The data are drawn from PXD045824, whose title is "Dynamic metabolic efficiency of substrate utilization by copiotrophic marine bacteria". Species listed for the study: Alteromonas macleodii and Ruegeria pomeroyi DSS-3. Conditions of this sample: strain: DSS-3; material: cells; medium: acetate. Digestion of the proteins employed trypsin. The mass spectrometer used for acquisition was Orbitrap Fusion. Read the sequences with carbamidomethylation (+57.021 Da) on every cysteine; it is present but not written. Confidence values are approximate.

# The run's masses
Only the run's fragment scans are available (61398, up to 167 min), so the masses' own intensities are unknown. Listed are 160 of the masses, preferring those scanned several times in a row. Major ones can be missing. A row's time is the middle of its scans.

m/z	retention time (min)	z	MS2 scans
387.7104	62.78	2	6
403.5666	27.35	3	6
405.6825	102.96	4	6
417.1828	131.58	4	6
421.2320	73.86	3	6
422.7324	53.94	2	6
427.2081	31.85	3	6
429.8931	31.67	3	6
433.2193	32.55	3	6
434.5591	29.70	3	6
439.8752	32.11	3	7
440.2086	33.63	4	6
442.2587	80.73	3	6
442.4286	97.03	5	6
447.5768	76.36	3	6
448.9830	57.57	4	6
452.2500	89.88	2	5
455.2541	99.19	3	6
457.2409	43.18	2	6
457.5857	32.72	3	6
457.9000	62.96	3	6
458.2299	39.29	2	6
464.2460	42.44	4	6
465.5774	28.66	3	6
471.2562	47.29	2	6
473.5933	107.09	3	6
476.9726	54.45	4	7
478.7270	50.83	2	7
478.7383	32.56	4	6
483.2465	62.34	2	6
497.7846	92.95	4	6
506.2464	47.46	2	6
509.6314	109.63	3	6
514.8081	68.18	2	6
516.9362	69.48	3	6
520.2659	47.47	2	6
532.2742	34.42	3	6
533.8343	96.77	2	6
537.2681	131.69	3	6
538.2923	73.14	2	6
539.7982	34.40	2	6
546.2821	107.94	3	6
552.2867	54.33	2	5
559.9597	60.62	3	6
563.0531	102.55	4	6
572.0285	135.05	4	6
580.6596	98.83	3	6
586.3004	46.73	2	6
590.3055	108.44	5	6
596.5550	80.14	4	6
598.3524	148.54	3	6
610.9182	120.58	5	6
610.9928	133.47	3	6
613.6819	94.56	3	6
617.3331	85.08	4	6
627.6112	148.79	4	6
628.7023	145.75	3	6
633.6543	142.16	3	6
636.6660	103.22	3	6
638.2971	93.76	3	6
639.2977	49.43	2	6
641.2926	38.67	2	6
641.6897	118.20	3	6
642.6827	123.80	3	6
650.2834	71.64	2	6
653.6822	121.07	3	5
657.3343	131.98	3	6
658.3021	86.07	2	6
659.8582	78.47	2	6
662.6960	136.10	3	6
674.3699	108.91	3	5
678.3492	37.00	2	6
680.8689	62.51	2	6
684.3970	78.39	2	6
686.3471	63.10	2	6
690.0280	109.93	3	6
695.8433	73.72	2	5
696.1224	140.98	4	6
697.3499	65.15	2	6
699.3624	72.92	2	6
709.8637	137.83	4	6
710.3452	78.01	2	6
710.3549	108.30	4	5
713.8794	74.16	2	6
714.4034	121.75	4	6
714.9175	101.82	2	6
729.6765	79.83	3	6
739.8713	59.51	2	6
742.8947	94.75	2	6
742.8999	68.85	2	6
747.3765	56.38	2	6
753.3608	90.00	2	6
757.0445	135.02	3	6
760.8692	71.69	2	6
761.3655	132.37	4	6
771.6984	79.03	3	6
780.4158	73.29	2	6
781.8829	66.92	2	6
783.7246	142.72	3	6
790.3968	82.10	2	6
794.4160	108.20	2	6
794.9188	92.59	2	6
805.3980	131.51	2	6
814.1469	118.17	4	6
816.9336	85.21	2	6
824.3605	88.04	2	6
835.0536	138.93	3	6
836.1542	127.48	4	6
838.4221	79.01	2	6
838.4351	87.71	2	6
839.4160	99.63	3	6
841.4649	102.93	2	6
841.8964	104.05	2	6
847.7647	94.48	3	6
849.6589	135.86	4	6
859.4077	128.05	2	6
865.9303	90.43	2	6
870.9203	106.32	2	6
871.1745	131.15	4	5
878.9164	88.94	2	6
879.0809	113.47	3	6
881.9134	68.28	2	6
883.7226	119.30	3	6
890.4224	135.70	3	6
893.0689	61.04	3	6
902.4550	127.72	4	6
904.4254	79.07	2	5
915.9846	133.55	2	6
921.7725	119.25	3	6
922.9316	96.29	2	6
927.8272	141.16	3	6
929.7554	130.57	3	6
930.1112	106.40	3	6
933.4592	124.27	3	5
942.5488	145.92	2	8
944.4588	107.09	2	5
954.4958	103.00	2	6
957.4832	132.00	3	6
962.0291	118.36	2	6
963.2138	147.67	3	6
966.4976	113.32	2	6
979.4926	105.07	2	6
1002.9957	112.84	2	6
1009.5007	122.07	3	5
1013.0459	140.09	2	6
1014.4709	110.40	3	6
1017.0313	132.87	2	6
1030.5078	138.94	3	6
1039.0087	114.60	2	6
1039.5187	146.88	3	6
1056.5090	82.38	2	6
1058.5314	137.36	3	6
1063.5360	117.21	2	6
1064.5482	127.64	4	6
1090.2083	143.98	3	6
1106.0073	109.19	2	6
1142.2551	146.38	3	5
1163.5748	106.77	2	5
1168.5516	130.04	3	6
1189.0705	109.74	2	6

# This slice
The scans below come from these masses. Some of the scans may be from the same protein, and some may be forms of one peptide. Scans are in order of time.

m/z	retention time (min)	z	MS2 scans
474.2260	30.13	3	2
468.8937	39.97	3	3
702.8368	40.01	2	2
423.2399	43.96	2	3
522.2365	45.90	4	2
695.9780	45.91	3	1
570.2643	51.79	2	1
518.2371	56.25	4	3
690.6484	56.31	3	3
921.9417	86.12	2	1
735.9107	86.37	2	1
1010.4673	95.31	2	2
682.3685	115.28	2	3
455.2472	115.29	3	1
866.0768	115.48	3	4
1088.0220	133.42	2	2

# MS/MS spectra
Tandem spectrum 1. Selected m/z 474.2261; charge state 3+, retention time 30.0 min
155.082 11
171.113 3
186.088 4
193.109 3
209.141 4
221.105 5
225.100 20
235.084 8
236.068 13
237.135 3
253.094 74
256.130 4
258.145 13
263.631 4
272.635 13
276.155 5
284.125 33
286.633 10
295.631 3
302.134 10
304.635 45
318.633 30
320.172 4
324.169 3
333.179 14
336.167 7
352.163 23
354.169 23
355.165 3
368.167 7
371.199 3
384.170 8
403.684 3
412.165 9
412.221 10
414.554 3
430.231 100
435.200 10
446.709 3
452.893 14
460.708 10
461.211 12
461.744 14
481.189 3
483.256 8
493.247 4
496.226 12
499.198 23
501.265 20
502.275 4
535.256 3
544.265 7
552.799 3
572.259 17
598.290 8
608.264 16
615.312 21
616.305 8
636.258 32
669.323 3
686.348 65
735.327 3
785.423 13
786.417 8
Fragment ions: 276.155 = y2; 333.179 = y3; 430.231 = y4; 501.265 = y5; 615.312 = y6; 686.348 = y7; 785.423 = y8; 461.744 = y9++; 535.256 = y10++; 253.094 = b2; 352.163 = b3; 499.198 = b4; 636.258 = b5; 318.633 = b5++; 735.327 = b6; 368.167 = b6++; 403.684 = b7++; 460.708 = b8++; 496.226 = b9++; 258.145 = y2-H2O; 412.221 = y4-H2O; 483.256 = y5-H2O; 598.290 = y6-NH3; 669.323 = y7-NH3; 235.084 = b2-H2O; 435.200 = b4-CH4SO; 481.189 = b4-H2O; 572.259 = b5-CH4SO; 225.100 = a2; 324.169 = a3; 608.264 = a5; 452.893 = p-CH4SO+++; 155.082 = PG internal; 171.113 = VA internal; 186.088 = AN internal; 209.141 = HV-CO internal; 237.135 = HV internal; 284.125 = PGE internal; 355.165 = APGE internal; 384.170 = HVM[Oxidation] internal
Peptide: DHVM[Oxidation]HVANAPGEK (confidence 0.99)

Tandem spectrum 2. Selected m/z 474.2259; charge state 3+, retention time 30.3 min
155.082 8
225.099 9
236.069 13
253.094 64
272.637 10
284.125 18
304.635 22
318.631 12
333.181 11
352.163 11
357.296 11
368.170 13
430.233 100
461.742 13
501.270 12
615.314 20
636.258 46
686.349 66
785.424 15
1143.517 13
Same precursor as scan 1 and at about the same time. The peaks in common include scan 1's b6++, y3, y4, y5, y6, y7, y8 and y9++.
Fragment ions: 333.181 = y3; 430.233 = y4; 501.270 = y5; 615.314 = y6; 686.349 = y7; 785.424 = y8; 461.742 = y9++; 253.094 = b2; 352.163 = b3; 636.258 = b5; 318.631 = b5++; 368.170 = b6++; 225.099 = a2; 155.082 = PG internal; 284.125 = PGE internal
Peptide: DHVM[Oxidation]HVANAPGEK (confidence 0.99)

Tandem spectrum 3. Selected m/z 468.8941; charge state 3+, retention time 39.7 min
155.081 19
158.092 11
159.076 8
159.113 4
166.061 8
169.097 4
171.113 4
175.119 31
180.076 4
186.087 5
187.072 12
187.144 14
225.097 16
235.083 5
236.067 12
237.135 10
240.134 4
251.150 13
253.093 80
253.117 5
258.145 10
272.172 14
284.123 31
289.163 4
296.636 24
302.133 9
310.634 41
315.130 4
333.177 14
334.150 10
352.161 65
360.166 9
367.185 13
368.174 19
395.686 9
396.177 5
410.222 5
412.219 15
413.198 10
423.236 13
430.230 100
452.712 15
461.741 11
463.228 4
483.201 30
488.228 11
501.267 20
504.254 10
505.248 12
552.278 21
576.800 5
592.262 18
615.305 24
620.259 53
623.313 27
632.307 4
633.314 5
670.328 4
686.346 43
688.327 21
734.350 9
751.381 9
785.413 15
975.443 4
Relative to scan 2, the neutral mass is about 16.00 Da lighter. The peaks in common include scan 2's b3, y3, y4, y5, y6, y7, y8 and y9++. Shifted by that mass, divided by the ion's charge: scan 2's b5 to 620.259, b5++ to 310.634, b6++ to 360.166.
Fragment ions: 333.177 = y3; 430.230 = y4; 501.267 = y5; 615.305 = y6; 686.346 = y7; 785.413 = y8; 461.741 = y9++; 576.800 = y11++; 253.093 = b2; 352.161 = b3; 483.201 = b4; 620.259 = b5; 310.634 = b5++; 360.166 = b6++; 395.686 = b7++; 452.712 = b8++; 975.443 = b9; 488.228 = b9++; 258.145 = y2-H2O; 412.219 = y4-H2O; 413.198 = y4-NH3; 235.083 = b2-H2O; 334.150 = b3-H2O; 225.097 = a2; 592.262 = a5; 155.081 = PG internal; 158.092 = AN-CO internal; 159.076 = GE-CO internal; 169.097 = AP internal; 171.113 = VA internal; 186.087 = AN internal; 187.072 = GE internal; 237.135 = HV internal; 284.123 = PGE internal; 368.174 = HVM internal
Peptide: DHVMHVANAPGEK (confidence 0.99)

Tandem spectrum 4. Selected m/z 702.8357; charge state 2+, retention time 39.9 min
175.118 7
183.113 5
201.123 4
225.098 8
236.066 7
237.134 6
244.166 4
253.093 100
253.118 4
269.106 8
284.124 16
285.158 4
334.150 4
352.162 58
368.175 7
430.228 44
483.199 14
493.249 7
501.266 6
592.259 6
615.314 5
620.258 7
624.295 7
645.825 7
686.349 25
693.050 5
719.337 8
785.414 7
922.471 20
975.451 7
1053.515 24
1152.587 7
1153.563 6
Same neutral mass as scan 3, at another charge and at about the same time. Recurring here: that scan's b4, b5, b9, y4, y5, y6, y7 and y8.
Fragment ions: 430.228 = y4; 501.266 = y5; 615.314 = y6; 686.349 = y7; 785.414 = y8; 922.471 = y9; 1053.515 = y10; 1152.587 = y11; 253.093 = b2; 352.162 = b3; 483.199 = b4; 620.258 = b5; 719.337 = b6; 975.451 = b9; 334.150 = b3-H2O; 225.098 = a2; 237.134 = HV internal; 269.106 = MH internal; 284.124 = PGE internal; 285.158 = VAN internal; 368.175 = HVM internal
Peptide: DHVMHVANAPGEK (confidence 0.99)

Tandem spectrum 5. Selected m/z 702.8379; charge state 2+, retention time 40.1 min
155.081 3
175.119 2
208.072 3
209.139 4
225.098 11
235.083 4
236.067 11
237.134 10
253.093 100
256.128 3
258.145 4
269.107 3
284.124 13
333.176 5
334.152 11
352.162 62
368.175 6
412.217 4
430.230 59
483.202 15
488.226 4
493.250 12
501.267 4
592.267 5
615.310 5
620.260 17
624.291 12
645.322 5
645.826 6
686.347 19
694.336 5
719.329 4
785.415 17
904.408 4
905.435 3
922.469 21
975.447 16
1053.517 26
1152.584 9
The same neutral mass as scan 3, at another charge and at about the same time. The peaks in common include scan 3's b9, b9++, y3, y4, y5, y6, y7 and y8.
Fragment ions: 333.176 = y3; 430.230 = y4; 501.267 = y5; 615.310 = y6; 686.347 = y7; 785.415 = y8; 922.469 = y9; 1053.517 = y10; 1152.584 = y11; 645.322 = y12++; 253.093 = b2; 352.162 = b3; 483.202 = b4; 620.260 = b5; 719.329 = b6; 904.408 = b8; 975.447 = b9; 488.226 = b9++; 258.145 = y2-H2O; 412.217 = y4-H2O; 235.083 = b2-H2O; 334.152 = b3-H2O; 225.098 = a2; 592.267 = a5; 155.081 = PG internal; 209.139 = HV-CO internal; 237.134 = HV internal; 269.107 = MH internal; 284.124 = PGE internal; 368.175 = HVM internal; 645.826 = y12++ isotope
Peptide: DHVMHVANAPGEK (confidence 0.99)

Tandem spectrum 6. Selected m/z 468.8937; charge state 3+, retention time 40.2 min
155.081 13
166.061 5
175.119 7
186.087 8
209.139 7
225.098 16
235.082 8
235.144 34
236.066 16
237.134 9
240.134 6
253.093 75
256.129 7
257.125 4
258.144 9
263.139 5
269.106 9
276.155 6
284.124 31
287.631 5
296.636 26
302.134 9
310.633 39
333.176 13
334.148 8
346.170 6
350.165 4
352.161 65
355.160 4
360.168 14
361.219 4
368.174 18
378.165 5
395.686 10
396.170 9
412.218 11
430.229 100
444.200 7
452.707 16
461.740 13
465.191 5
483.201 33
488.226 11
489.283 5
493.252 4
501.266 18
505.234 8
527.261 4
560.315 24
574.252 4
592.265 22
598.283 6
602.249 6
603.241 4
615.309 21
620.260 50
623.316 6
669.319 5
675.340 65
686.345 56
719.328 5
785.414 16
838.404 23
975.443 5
Same precursor as scan 3. Recurring here: scan 3's b9++, y3, y4, y5, y6, y7, y8 and y9++.
Fragment ions: 276.155 = y2; 333.176 = y3; 430.229 = y4; 501.266 = y5; 615.309 = y6; 686.345 = y7; 785.414 = y8; 461.740 = y9++; 527.261 = y10++; 253.093 = b2; 352.161 = b3; 483.201 = b4; 620.260 = b5; 310.633 = b5++; 719.328 = b6; 360.168 = b6++; 395.686 = b7++; 452.707 = b8++; 975.443 = b9; 488.226 = b9++; 258.144 = y2-H2O; 412.218 = y4-H2O; 598.283 = y6-NH3; 669.319 = y7-NH3; 235.082 = b2-H2O; 334.148 = b3-H2O; 465.191 = b4-H2O; 602.249 = b5-H2O; 225.098 = a2; 592.265 = a5; 155.081 = PG internal; 186.087 = AN internal; 209.139 = HV-CO internal; 237.134 = HV internal; 257.125 = ANA internal; 269.106 = MH internal; 284.124 = PGE internal; 355.160 = APGE internal; 368.174 = HVM internal; 505.234 = HVMH internal
Peptide: DHVMHVANAPGEK (confidence 0.99)

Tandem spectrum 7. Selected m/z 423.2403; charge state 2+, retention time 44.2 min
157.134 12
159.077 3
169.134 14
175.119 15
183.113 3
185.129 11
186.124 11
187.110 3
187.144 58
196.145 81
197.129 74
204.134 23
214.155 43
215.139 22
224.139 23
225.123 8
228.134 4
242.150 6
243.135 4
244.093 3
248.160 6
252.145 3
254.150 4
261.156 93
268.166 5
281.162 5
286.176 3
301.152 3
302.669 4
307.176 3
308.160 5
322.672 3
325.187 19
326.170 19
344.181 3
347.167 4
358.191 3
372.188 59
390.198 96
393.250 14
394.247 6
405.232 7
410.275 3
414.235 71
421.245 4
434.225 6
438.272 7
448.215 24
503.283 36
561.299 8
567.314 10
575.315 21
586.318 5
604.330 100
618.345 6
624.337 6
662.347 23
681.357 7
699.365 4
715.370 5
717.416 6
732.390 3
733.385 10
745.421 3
Fragment ions: 204.134 = y2; 261.156 = y3; 390.198 = y4; 503.283 = y5; 252.145 = y5++; 604.330 = y6; 302.669 = y6++; 717.416 = y7; 242.150 = b2; 699.365 = b7; 186.124 = y2-H2O; 187.110 = y2-NH3; 372.188 = y4-H2O; 586.318 = y6-H2O; 224.139 = b2-H2O; 225.123 = b2-NH3; 325.187 = b3-H2O; 326.170 = b3-NH3; 438.272 = b4-H2O; 567.314 = b5-H2O; 624.337 = b6-H2O; 681.357 = b7-H2O; 214.155 = a2; 414.235 = p-H2O++; 187.144 = IT-CO internal; 197.129 = IT-H2O internal; 215.139 = IT internal; 243.135 = IE internal; 244.093 = EGG internal; 344.181 = TIE internal
Peptide: QITIEGGK (confidence 0.99)

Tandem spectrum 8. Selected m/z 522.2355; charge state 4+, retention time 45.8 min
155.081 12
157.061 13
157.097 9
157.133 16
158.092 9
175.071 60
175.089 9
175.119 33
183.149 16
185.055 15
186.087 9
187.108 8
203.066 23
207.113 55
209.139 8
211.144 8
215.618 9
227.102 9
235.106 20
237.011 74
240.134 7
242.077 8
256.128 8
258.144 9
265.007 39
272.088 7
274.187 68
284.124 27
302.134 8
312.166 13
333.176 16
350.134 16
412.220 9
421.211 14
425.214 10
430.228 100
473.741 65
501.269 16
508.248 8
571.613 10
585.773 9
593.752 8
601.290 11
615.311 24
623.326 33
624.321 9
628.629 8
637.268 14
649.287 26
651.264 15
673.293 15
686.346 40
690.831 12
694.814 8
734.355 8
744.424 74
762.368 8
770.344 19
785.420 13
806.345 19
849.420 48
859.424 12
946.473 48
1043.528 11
Relative to scan 1, the neutral mass is about 665.26 Da heavier. Recurring here: scan 1's y3, y4, y5, y6, y7 and y8. Shifted by that mass, divided by the ion's charge: scan 1's b5++ to 651.264 (b11++ here).
Fragment ions: 333.176 = y3; 430.228 = y4; 215.618 = y4++; 501.269 = y5; 615.311 = y6; 686.346 = y7; 785.420 = y8; 628.629 = y17+++; 203.066 = b2; 651.264 = b11++; 258.144 = y2-H2O; 412.220 = y4-H2O; 185.055 = b2-H2O; 242.077 = b3-H2O; 175.071 = a2; 284.124 = PGE internal
Peptide: DSGDYKDHVM[Oxidation]HVANAPGEK (confidence 0.90)
Probably co-isolated: YADSSPPPEPHDVR, charge 3, m/z 522.91; its peaks: 175.119 = y1; 235.106 = b2; 274.187 = y2; 350.134 = b3; 623.326 = y5; 849.420 = y7; 946.473 = y8; 1043.528 = y9

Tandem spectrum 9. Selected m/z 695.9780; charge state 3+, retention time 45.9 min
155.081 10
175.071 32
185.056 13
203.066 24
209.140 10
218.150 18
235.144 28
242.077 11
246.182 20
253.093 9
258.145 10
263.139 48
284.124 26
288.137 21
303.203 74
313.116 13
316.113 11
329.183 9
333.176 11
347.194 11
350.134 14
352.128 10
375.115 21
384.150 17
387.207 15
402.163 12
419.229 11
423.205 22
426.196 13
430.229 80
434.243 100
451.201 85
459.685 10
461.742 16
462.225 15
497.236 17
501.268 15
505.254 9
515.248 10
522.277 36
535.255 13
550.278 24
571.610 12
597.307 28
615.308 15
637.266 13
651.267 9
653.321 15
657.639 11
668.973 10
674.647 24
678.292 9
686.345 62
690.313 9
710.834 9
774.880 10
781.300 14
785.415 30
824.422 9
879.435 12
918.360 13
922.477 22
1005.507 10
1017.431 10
The same neutral mass as scan 8, in a different charge state and at about the same time. The peaks in common include scan 8's b2, b11++, y3, y4, y5, y6, y7 and y8.
Fragment ions: 333.176 = y3; 430.229 = y4; 501.268 = y5; 615.308 = y6; 686.345 = y7; 785.415 = y8; 922.477 = y9; 461.742 = y9++; 535.255 = y10++; 653.321 = y12++; 710.834 = y13++; 774.880 = y14++; 657.639 = y18+++; 203.066 = b2; 375.115 = b4; 781.300 = b7; 918.360 = b8; 459.685 = b8++; 1017.431 = b9; 651.267 = b11++; 258.145 = y2-H2O; 597.307 = y6-H2O; 1005.507 = y10-CH4SO; 185.056 = b2-H2O; 242.077 = b3-H2O; 175.071 = a2; 674.647 = p-CH4SO+++; 690.313 = p-NH3+++; 284.124 = PGE internal
Peptide: DSGDYKDHVM[Oxidation]HVANAPGEK (confidence 0.99)

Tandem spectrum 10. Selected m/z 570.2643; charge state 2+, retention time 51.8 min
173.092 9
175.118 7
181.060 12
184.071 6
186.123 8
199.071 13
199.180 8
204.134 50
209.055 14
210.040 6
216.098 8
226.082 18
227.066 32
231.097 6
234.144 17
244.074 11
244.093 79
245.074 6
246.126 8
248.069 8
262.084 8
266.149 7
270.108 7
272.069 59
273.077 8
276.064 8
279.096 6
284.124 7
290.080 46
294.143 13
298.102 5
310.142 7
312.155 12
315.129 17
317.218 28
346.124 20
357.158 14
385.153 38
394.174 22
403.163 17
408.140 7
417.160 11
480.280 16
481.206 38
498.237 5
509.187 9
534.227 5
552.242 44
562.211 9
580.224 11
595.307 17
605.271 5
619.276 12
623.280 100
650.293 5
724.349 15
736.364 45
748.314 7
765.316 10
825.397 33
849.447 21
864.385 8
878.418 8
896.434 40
Fragment ions: 204.134 = y2; 317.218 = y3; 480.280 = y4; 595.307 = y5; 724.349 = y6; 825.397 = y7; 896.434 = y8; 244.093 = b2; 315.129 = b3; 186.123 = y2-H2O; 878.418 = y8-H2O; 226.082 = b2-H2O; 227.066 = b2-NH3; 298.102 = b3-NH3; 216.098 = a2; 346.124 = TED internal; 408.140 = EDY internal; 417.160 = ATED internal; 509.187 = TEDY internal
Peptide: DQATEDYIGK (confidence 0.99)
Probably co-isolated: ECLIAASCSK, charge 2, m/z 569.76; its peaks: 234.144 = y2; 290.080 = b2; 394.174 = y3; 403.163 = b3; 481.206 = y4; 552.242 = y5; 623.280 = y6; 736.364 = y7; 849.447 = y8

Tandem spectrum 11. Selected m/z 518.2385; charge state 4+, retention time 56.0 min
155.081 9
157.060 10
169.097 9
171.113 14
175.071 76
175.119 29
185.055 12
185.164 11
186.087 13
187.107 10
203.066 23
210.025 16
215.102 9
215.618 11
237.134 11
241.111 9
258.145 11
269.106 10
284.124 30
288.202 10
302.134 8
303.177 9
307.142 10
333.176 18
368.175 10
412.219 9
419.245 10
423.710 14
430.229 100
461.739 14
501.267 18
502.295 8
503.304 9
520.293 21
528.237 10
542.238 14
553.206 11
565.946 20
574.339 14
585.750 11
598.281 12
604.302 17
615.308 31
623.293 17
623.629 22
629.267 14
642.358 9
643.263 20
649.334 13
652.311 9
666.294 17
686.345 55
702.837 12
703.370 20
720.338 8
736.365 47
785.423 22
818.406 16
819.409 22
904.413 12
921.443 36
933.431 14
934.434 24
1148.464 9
Relative to scan 9, the neutral mass is about 15.99 Da lighter. Recurring here: scan 9's b2, y3, y4, y5, y6, y7 and y9++. Shifted by that mass, divided by the ion's charge: that scan's b11++ to 643.263, y13++ to 702.837, y18+++ to 652.311.
Fragment ions: 333.176 = y3; 430.229 = y4; 215.618 = y4++; 501.267 = y5; 615.308 = y6; 686.345 = y7; 461.739 = y9++; 702.837 = y13++; 565.946 = y15+++; 934.434 = y17++; 623.293 = y17+++; 652.311 = y18+++; 203.066 = b2; 1148.464 = b10; 643.263 = b11++; 258.145 = y2-H2O; 412.219 = y4-H2O; 598.281 = y6-NH3; 185.055 = b2-H2O; 175.071 = a2; 155.081 = PG internal; 169.097 = AP internal; 171.113 = VA internal; 186.087 = AN internal; 237.134 = HV internal; 241.111 = MH-CO internal; 269.106 = MH internal; 284.124 = PGE internal; 368.175 = HVM internal; 623.629 = y17+++ isotope
Peptide: DSGDYKDHVMHVANAPGEK (confidence 0.99)

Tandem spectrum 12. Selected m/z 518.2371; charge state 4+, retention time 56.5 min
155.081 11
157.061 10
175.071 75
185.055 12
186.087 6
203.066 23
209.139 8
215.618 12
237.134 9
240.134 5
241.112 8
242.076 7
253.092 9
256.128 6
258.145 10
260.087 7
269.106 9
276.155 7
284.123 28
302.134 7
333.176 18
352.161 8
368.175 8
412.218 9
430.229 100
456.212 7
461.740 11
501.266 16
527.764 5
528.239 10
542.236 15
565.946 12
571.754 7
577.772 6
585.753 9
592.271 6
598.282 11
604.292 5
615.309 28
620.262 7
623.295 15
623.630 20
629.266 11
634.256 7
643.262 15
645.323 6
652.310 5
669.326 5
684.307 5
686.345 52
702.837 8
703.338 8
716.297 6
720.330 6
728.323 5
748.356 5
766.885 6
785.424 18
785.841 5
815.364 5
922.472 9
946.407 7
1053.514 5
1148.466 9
The same precursor as scan 11. Shared peaks include that scan's y5, y6, y7, y9++, y13++, y15+++, y17+++ and y18+++.
Fragment ions: 276.155 = y2; 333.176 = y3; 430.229 = y4; 215.618 = y4++; 501.266 = y5; 615.309 = y6; 686.345 = y7; 922.472 = y9; 461.740 = y9++; 1053.514 = y10; 645.323 = y12++; 702.837 = y13++; 766.885 = y14++; 565.946 = y15+++; 604.292 = y16+++; 623.295 = y17+++; 652.310 = y18+++; 203.066 = b2; 260.087 = b3; 1148.466 = b10; 643.262 = b11++; 728.323 = b13++; 258.145 = y2-H2O; 412.218 = y4-H2O; 598.282 = y6-NH3; 669.326 = y7-NH3; 185.055 = b2-H2O; 242.076 = b3-H2O; 634.256 = b11-H2O++; 175.071 = a2; 155.081 = PG internal; 186.087 = AN internal; 209.139 = HV-CO internal; 237.134 = HV internal; 241.112 = MH-CO internal; 253.092 = DH internal; 269.106 = MH internal; 284.123 = PGE internal; 352.161 = DHV internal; 368.175 = HVM internal; 623.630 = y17+++ isotope; 703.338 = y13++ isotope
Peptide: DSGDYKDHVMHVANAPGEK (confidence 0.99)

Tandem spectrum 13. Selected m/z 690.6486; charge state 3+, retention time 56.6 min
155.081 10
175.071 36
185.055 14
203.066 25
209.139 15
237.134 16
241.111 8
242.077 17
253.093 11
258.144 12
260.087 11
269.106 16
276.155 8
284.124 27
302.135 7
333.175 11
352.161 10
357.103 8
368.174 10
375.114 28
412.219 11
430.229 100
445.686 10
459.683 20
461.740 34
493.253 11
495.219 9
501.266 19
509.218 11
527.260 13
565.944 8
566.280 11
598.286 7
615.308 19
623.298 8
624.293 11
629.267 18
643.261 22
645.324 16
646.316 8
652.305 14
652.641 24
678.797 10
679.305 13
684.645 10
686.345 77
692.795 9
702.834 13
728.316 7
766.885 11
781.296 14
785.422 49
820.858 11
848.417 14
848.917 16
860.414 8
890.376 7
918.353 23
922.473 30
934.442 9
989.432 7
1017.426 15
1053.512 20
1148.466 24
Same neutral mass as scan 11, at another charge. The peaks in common include that scan's y5, y6, y7, y9++, y13++, y17++, y17+++ and y18+++.
Fragment ions: 276.155 = y2; 333.175 = y3; 430.229 = y4; 501.266 = y5; 615.308 = y6; 686.345 = y7; 922.473 = y9; 461.740 = y9++; 1053.512 = y10; 527.260 = y10++; 645.324 = y12++; 702.834 = y13++; 766.885 = y14++; 848.417 = y15++; 934.442 = y17++; 623.298 = y17+++; 652.305 = y18+++; 203.066 = b2; 260.087 = b3; 375.114 = b4; 781.296 = b7; 918.353 = b8; 459.683 = b8++; 1017.426 = b9; 509.218 = b9++; 1148.466 = b10; 643.261 = b11++; 692.795 = b12++; 728.316 = b13++; 820.858 = b15++; 258.144 = y2-H2O; 412.219 = y4-H2O; 598.286 = y6-NH3; 185.055 = b2-H2O; 242.077 = b3-H2O; 357.103 = b4-H2O; 175.071 = a2; 989.432 = a9; 684.645 = p-H2O+++; 155.081 = PG internal; 209.139 = HV-CO internal; 237.134 = HV internal; 241.111 = MH-CO internal; 253.093 = DH internal; 269.106 = MH internal; 284.124 = PGE internal; 352.161 = DHV internal; 368.174 = HVM internal; 652.641 = y18+++ isotope; 848.917 = y15++ isotope
Peptide: DSGDYKDHVMHVANAPGEK (confidence 0.99)

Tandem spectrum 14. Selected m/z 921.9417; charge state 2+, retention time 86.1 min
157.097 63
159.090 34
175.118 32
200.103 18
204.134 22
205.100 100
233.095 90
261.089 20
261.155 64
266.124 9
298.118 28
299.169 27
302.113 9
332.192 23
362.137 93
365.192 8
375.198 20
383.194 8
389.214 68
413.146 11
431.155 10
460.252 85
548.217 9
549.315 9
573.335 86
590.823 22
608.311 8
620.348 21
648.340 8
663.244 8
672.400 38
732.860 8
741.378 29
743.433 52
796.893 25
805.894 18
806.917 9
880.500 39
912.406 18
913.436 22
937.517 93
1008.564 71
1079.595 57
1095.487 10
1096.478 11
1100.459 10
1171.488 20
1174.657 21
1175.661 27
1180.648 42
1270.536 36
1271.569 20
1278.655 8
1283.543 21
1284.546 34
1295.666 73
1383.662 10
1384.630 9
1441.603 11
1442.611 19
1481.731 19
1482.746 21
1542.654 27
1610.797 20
Fragment ions: 204.134 = y2; 261.155 = y3; 332.192 = y4; 389.214 = y5; 460.252 = y6; 573.335 = y7; 672.400 = y8; 743.433 = y9; 880.500 = y10; 937.517 = y11; 1008.564 = y12; 1079.595 = y13; 1180.648 = y14; 590.823 = y14++; 1295.666 = y15; 648.340 = y15++; 1481.731 = y16; 741.378 = y16++; 1610.797 = y17; 805.894 = y17++; 233.095 = b2; 362.137 = b3; 548.217 = b4; 663.244 = b5; 1100.459 = b10; 1171.488 = b11; 1270.536 = b12; 1278.655 = y15-NH3; 732.860 = y16-NH3++; 796.893 = y17-H2O++; 205.100 = a2; 913.436 = p-NH3++; 200.103 = AAG internal; 261.089 = ME internal; 266.124 = AGH internal; 302.113 = WD internal; 365.192 = GHAV internal; 413.146 = EWD-H2O internal; 431.155 = EWD internal; 159.090 = Imm-W; 1482.746 = y16 isotope
Peptide: TMEWDTAAGHAVLAGAGGK (confidence 0.99)

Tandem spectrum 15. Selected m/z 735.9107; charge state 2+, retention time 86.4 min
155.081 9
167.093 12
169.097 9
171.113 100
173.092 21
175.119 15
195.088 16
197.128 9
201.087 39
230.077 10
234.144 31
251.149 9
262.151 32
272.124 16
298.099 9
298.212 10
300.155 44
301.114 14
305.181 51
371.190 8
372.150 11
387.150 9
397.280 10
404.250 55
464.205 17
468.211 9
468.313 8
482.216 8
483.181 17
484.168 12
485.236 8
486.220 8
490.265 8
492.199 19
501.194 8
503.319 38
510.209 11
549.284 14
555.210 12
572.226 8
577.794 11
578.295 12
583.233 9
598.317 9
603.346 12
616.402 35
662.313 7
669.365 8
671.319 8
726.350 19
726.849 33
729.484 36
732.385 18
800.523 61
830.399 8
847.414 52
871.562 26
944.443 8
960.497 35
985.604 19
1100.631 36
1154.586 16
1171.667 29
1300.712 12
Fragment ions: 234.144 = y2; 305.181 = y3; 404.250 = y4; 503.319 = y5; 616.402 = y6; 729.484 = y7; 800.523 = y8; 871.562 = y9; 985.604 = y10; 1100.631 = y11; 1171.667 = y12; 1300.712 = y13; 171.113 = b2; 300.155 = b3; 371.190 = b4; 486.220 = b5; 468.211 = b5-H2O; 583.233 = b6-NH3; 173.092 = AE-CO internal; 201.087 = AE internal; 230.077 = DN internal; 272.124 = AEA internal; 298.212 = ALL internal; 301.114 = ADN internal; 372.150 = ADNA internal; 387.150 = AEAD internal; 397.280 = ALLV internal
Peptide: VAEADNAALLVVASK (confidence 0.99)
Probably co-isolated: EWGHIDEIVESR, charge 2, m/z 735.35; its peaks: 175.119 = y1; 262.151 = y2; 490.265 = y4; 510.209 = b4; 603.346 = y5; 732.385 = y6; 847.414 = y7; 960.497 = y8; 1154.586 = y10

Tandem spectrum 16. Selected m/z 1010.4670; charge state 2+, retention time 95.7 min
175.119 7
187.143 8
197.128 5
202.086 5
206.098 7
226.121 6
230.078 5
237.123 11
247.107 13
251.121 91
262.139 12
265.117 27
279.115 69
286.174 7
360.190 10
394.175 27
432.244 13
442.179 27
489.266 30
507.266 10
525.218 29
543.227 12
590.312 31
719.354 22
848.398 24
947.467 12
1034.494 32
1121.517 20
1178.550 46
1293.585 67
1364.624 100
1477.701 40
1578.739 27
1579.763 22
Fragment ions: 262.139 = y2; 432.244 = y4; 489.266 = y5; 590.312 = y6; 719.354 = y7; 848.398 = y8; 947.467 = y9; 1034.494 = y10; 1178.550 = y12; 1293.585 = y13; 1364.624 = y14; 1477.701 = y15; 1578.739 = y16; 279.115 = b2; 442.179 = b3; 543.227 = b4; 525.218 = b4-H2O; 251.121 = a2; 237.123 = YT-CO internal; 247.107 = YT-H2O internal; 265.117 = YT internal; 286.174 = TLA internal
Peptide: MFYTLADGSSVEETGGLDK (confidence 0.99)

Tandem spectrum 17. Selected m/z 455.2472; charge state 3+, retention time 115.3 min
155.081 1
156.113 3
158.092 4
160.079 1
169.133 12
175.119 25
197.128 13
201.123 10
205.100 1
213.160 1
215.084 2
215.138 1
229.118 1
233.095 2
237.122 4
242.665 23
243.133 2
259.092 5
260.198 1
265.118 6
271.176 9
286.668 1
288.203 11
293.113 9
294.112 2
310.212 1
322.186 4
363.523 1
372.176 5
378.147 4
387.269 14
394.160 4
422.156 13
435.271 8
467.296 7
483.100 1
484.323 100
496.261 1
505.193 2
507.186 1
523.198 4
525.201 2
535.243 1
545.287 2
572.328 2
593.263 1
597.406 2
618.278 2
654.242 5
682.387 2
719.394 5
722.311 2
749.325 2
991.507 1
Fragment ions: 175.119 = y1; 288.203 = y2; 387.269 = y3; 484.323 = y4; 242.665 = y4++; 597.406 = y5; 233.095 = b2; 525.201 = b4; 654.242 = b5; 158.092 = y1-NH3; 271.176 = y2-NH3; 467.296 = y4-NH3; 215.084 = b2-H2O; 378.147 = b3-H2O; 507.186 = b4-H2O; 205.100 = a2; 169.133 = PV-CO internal; 197.128 = PV internal; 213.160 = VI internal; 215.138 = EL-CO internal; 237.122 = TY-CO internal; 243.133 = EL internal; 259.092 = EE internal; 265.118 = TY internal; 293.113 = YE internal; 310.212 = IPV internal; 372.176 = EEL internal; 394.160 = TYE internal; 422.156 = YEE internal; 535.243 = YEEL internal
Peptide: MTYEELIPVIR (confidence 0.99)

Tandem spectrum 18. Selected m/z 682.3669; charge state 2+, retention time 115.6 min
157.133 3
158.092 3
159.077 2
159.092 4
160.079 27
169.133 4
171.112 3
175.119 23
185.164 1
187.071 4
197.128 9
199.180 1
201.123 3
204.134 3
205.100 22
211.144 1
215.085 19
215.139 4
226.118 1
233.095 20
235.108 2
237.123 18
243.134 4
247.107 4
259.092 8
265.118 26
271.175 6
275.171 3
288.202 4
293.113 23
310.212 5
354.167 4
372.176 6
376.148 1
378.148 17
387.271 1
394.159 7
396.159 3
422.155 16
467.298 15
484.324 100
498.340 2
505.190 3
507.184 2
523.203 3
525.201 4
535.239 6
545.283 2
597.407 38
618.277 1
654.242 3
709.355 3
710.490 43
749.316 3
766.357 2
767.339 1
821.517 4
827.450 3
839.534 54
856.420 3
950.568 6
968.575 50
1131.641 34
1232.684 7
Same neutral mass as scan 17, in a different charge state and at about the same time. Recurring here: that scan's b2, b4, b5, y1, y2, y3, y4 and y5.
Fragment ions: 175.119 = y1; 288.202 = y2; 387.271 = y3; 484.324 = y4; 597.407 = y5; 710.490 = y6; 839.534 = y7; 968.575 = y8; 1131.641 = y9; 1232.684 = y10; 233.095 = b2; 396.159 = b3; 525.201 = b4; 654.242 = b5; 158.092 = y1-NH3; 271.175 = y2-NH3; 467.298 = y4-NH3; 821.517 = y7-H2O; 950.568 = y8-H2O; 215.085 = b2-H2O; 378.148 = b3-H2O; 749.316 = b6-H2O; 205.100 = a2; 169.133 = PV-CO internal; 197.128 = PV internal; 211.144 = IP internal; 215.139 = EL-CO internal; 237.123 = TY-CO internal; 243.134 = EL internal; 247.107 = TY-H2O internal; 259.092 = EE internal; 265.118 = TY internal; 293.113 = YE internal; 310.212 = IPV internal; 354.167 = EEL-H2O internal; 372.176 = EEL internal; 376.148 = TYE-H2O internal; 394.159 = TYE internal; 422.155 = YEE internal; 523.203 = TYEE internal; 535.239 = YEEL internal
Peptide: MTYEELIPVIR (confidence 0.99)

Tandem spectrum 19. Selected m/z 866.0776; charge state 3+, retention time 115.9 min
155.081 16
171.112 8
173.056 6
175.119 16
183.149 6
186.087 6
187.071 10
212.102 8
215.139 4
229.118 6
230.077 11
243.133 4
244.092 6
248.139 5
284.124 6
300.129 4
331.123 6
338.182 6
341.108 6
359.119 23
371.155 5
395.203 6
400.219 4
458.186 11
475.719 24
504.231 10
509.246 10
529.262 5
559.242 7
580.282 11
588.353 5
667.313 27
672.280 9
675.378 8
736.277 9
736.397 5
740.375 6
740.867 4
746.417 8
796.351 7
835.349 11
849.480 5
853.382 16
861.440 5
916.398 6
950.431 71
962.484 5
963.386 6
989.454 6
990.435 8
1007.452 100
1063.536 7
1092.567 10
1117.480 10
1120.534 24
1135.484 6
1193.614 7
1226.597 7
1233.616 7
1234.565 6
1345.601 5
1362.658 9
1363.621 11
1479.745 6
Fragment ions: 175.119 = y1; 338.182 = y2; 509.246 = y4; 580.282 = y5; 667.313 = y6; 796.351 = y7; 853.382 = y8; 950.431 = y9; 475.719 = y9++; 1007.452 = y10; 504.231 = y10++; 1120.534 = y11; 1233.616 = y12; 1362.658 = y13; 173.056 = b2; 230.077 = b3; 359.119 = b4; 458.186 = b5; 736.277 = b7; 835.349 = b8; 1135.484 = b12; 1234.565 = b13; 990.435 = y10-NH3; 341.108 = b4-H2O; 1117.480 = b12-H2O; 1345.601 = b14-H2O; 331.123 = a4; 155.081 = GP internal; 171.112 = AV internal; 187.071 = GE internal; 212.102 = GPG internal; 215.139 = EL-CO internal; 229.118 = EV internal; 243.133 = EL internal; 244.092 = GGE internal; 284.124 = PGE internal; 371.155 = PGES internal
Peptide: DGGEVDYVGATAVELIGPGESAGNYR (confidence 0.99)
Probably co-isolated: TPGTDAEPFPTPGMTGGEIEVLGYR, charge 3, m/z 864.75; its peaks: 395.203 = y3; 672.280 = b7; 736.397 = y6; 849.480 = y7; 916.398 = b9; 1092.567 = y10; 1193.614 = y11

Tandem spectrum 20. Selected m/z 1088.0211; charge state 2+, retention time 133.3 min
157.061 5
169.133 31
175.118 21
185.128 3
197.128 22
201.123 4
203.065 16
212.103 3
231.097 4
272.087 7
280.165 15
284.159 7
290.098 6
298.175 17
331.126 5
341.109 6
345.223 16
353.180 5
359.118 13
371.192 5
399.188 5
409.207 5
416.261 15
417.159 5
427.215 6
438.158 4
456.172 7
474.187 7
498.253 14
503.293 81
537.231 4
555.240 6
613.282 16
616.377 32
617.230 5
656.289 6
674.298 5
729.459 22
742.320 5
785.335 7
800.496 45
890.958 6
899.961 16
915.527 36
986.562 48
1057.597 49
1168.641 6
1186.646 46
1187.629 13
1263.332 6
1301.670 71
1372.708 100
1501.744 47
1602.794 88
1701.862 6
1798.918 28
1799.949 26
Fragment ions: 175.118 = y1; 345.223 = y3; 416.261 = y4; 503.293 = y5; 616.377 = y6; 729.459 = y7; 800.496 = y8; 915.527 = y9; 986.562 = y10; 1057.597 = y11; 1186.646 = y12; 1301.670 = y13; 1372.708 = y14; 1501.744 = y15; 1602.794 = y16; 1701.862 = y17; 1798.918 = y18; 899.961 = y18++; 203.065 = b2; 290.098 = b3; 474.187 = b5; 674.298 = b7; 1168.641 = y12-H2O; 890.958 = y18-H2O++; 272.087 = b3-H2O; 359.118 = b4-H2O; 456.172 = b5-H2O; 555.240 = b6-H2O; 656.289 = b7-H2O; 785.335 = b8-H2O; 169.133 = PV-CO internal; 185.128 = AL internal; 197.128 = PV internal; 201.123 = VT internal; 231.097 = TE internal; 280.165 = PVT-H2O internal; 284.159 = SPV internal; 298.175 = PVT internal; 371.192 = SSPV internal; 417.159 = TEAD internal; 427.215 = PVTE internal; 498.253 = PVTEA internal; 613.282 = PVTEAD internal
Peptide: SDSSPVTEADEAADALISAGLR (confidence 0.99)

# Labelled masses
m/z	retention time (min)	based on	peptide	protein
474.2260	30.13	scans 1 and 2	DHVM[Oxidation]HVANAPGEK	Branched-chain amino acid ABC transporter, periplasmic substrate-binding protein (Q5LS31)
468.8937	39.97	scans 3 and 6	DHVMHVANAPGEK	Branched-chain amino acid ABC transporter, periplasmic substrate-binding protein (Q5LS31)
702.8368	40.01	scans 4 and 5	DHVMHVANAPGEK	Branched-chain amino acid ABC transporter, periplasmic substrate-binding protein (Q5LS31)
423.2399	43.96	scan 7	QITIEGGK	Branched-chain amino acid ABC transporter, periplasmic substrate-binding protein (Q5LS31)
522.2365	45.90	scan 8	DSGDYKDHVM[Oxidation]HVANAPGEK	Branched-chain amino acid ABC transporter, periplasmic substrate-binding protein (Q5LS31)
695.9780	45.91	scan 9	DSGDYKDHVM[Oxidation]HVANAPGEK	Branched-chain amino acid ABC transporter, periplasmic substrate-binding protein (Q5LS31)
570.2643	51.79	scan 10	DQATEDYIGK	cysQ
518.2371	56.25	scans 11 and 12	DSGDYKDHVMHVANAPGEK	Branched-chain amino acid ABC transporter, periplasmic substrate-binding protein (Q5LS31)
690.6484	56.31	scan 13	DSGDYKDHVMHVANAPGEK	Branched-chain amino acid ABC transporter, periplasmic substrate-binding protein (Q5LS31)
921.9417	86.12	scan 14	TMEWDTAAGHAVLAGAGGK	cysQ
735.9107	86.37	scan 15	VAEADNAALLVVASK	cysQ
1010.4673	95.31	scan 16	MFYTLADGSSVEETGGLDK	cysQ
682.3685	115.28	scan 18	MTYEELIPVIR	cysQ
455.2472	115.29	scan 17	MTYEELIPVIR	cysQ
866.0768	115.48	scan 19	DGGEVDYVGATAVELIGPGESAGNYR	Branched-chain amino acid ABC transporter, periplasmic substrate-binding protein (Q5LS31)
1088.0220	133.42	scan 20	SDSSPVTEADEAADALISAGLR	cysQ

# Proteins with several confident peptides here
- Scans 1, 2, 3, 4, 5, 6, 7, 8, 9, 11, 12, 13 and 19: 4 peptides of Branched-chain amino acid ABC transporter, periplasmic substrate-binding protein (SPO1939, Q5LS31). These scans cover residues 324-342 and 357-390 of its 397 residues.
- Scans 10, 14, 15, 16, 17, 18 and 20: 6 peptides of 3'(2'),5'-bisphosphate nucleotidase CysQ (cysQ, Q5LWI1). These scans cover residues 1-11, 36-57, 125-143, 154-168, 172-181 and 213-231 of its 265 residues.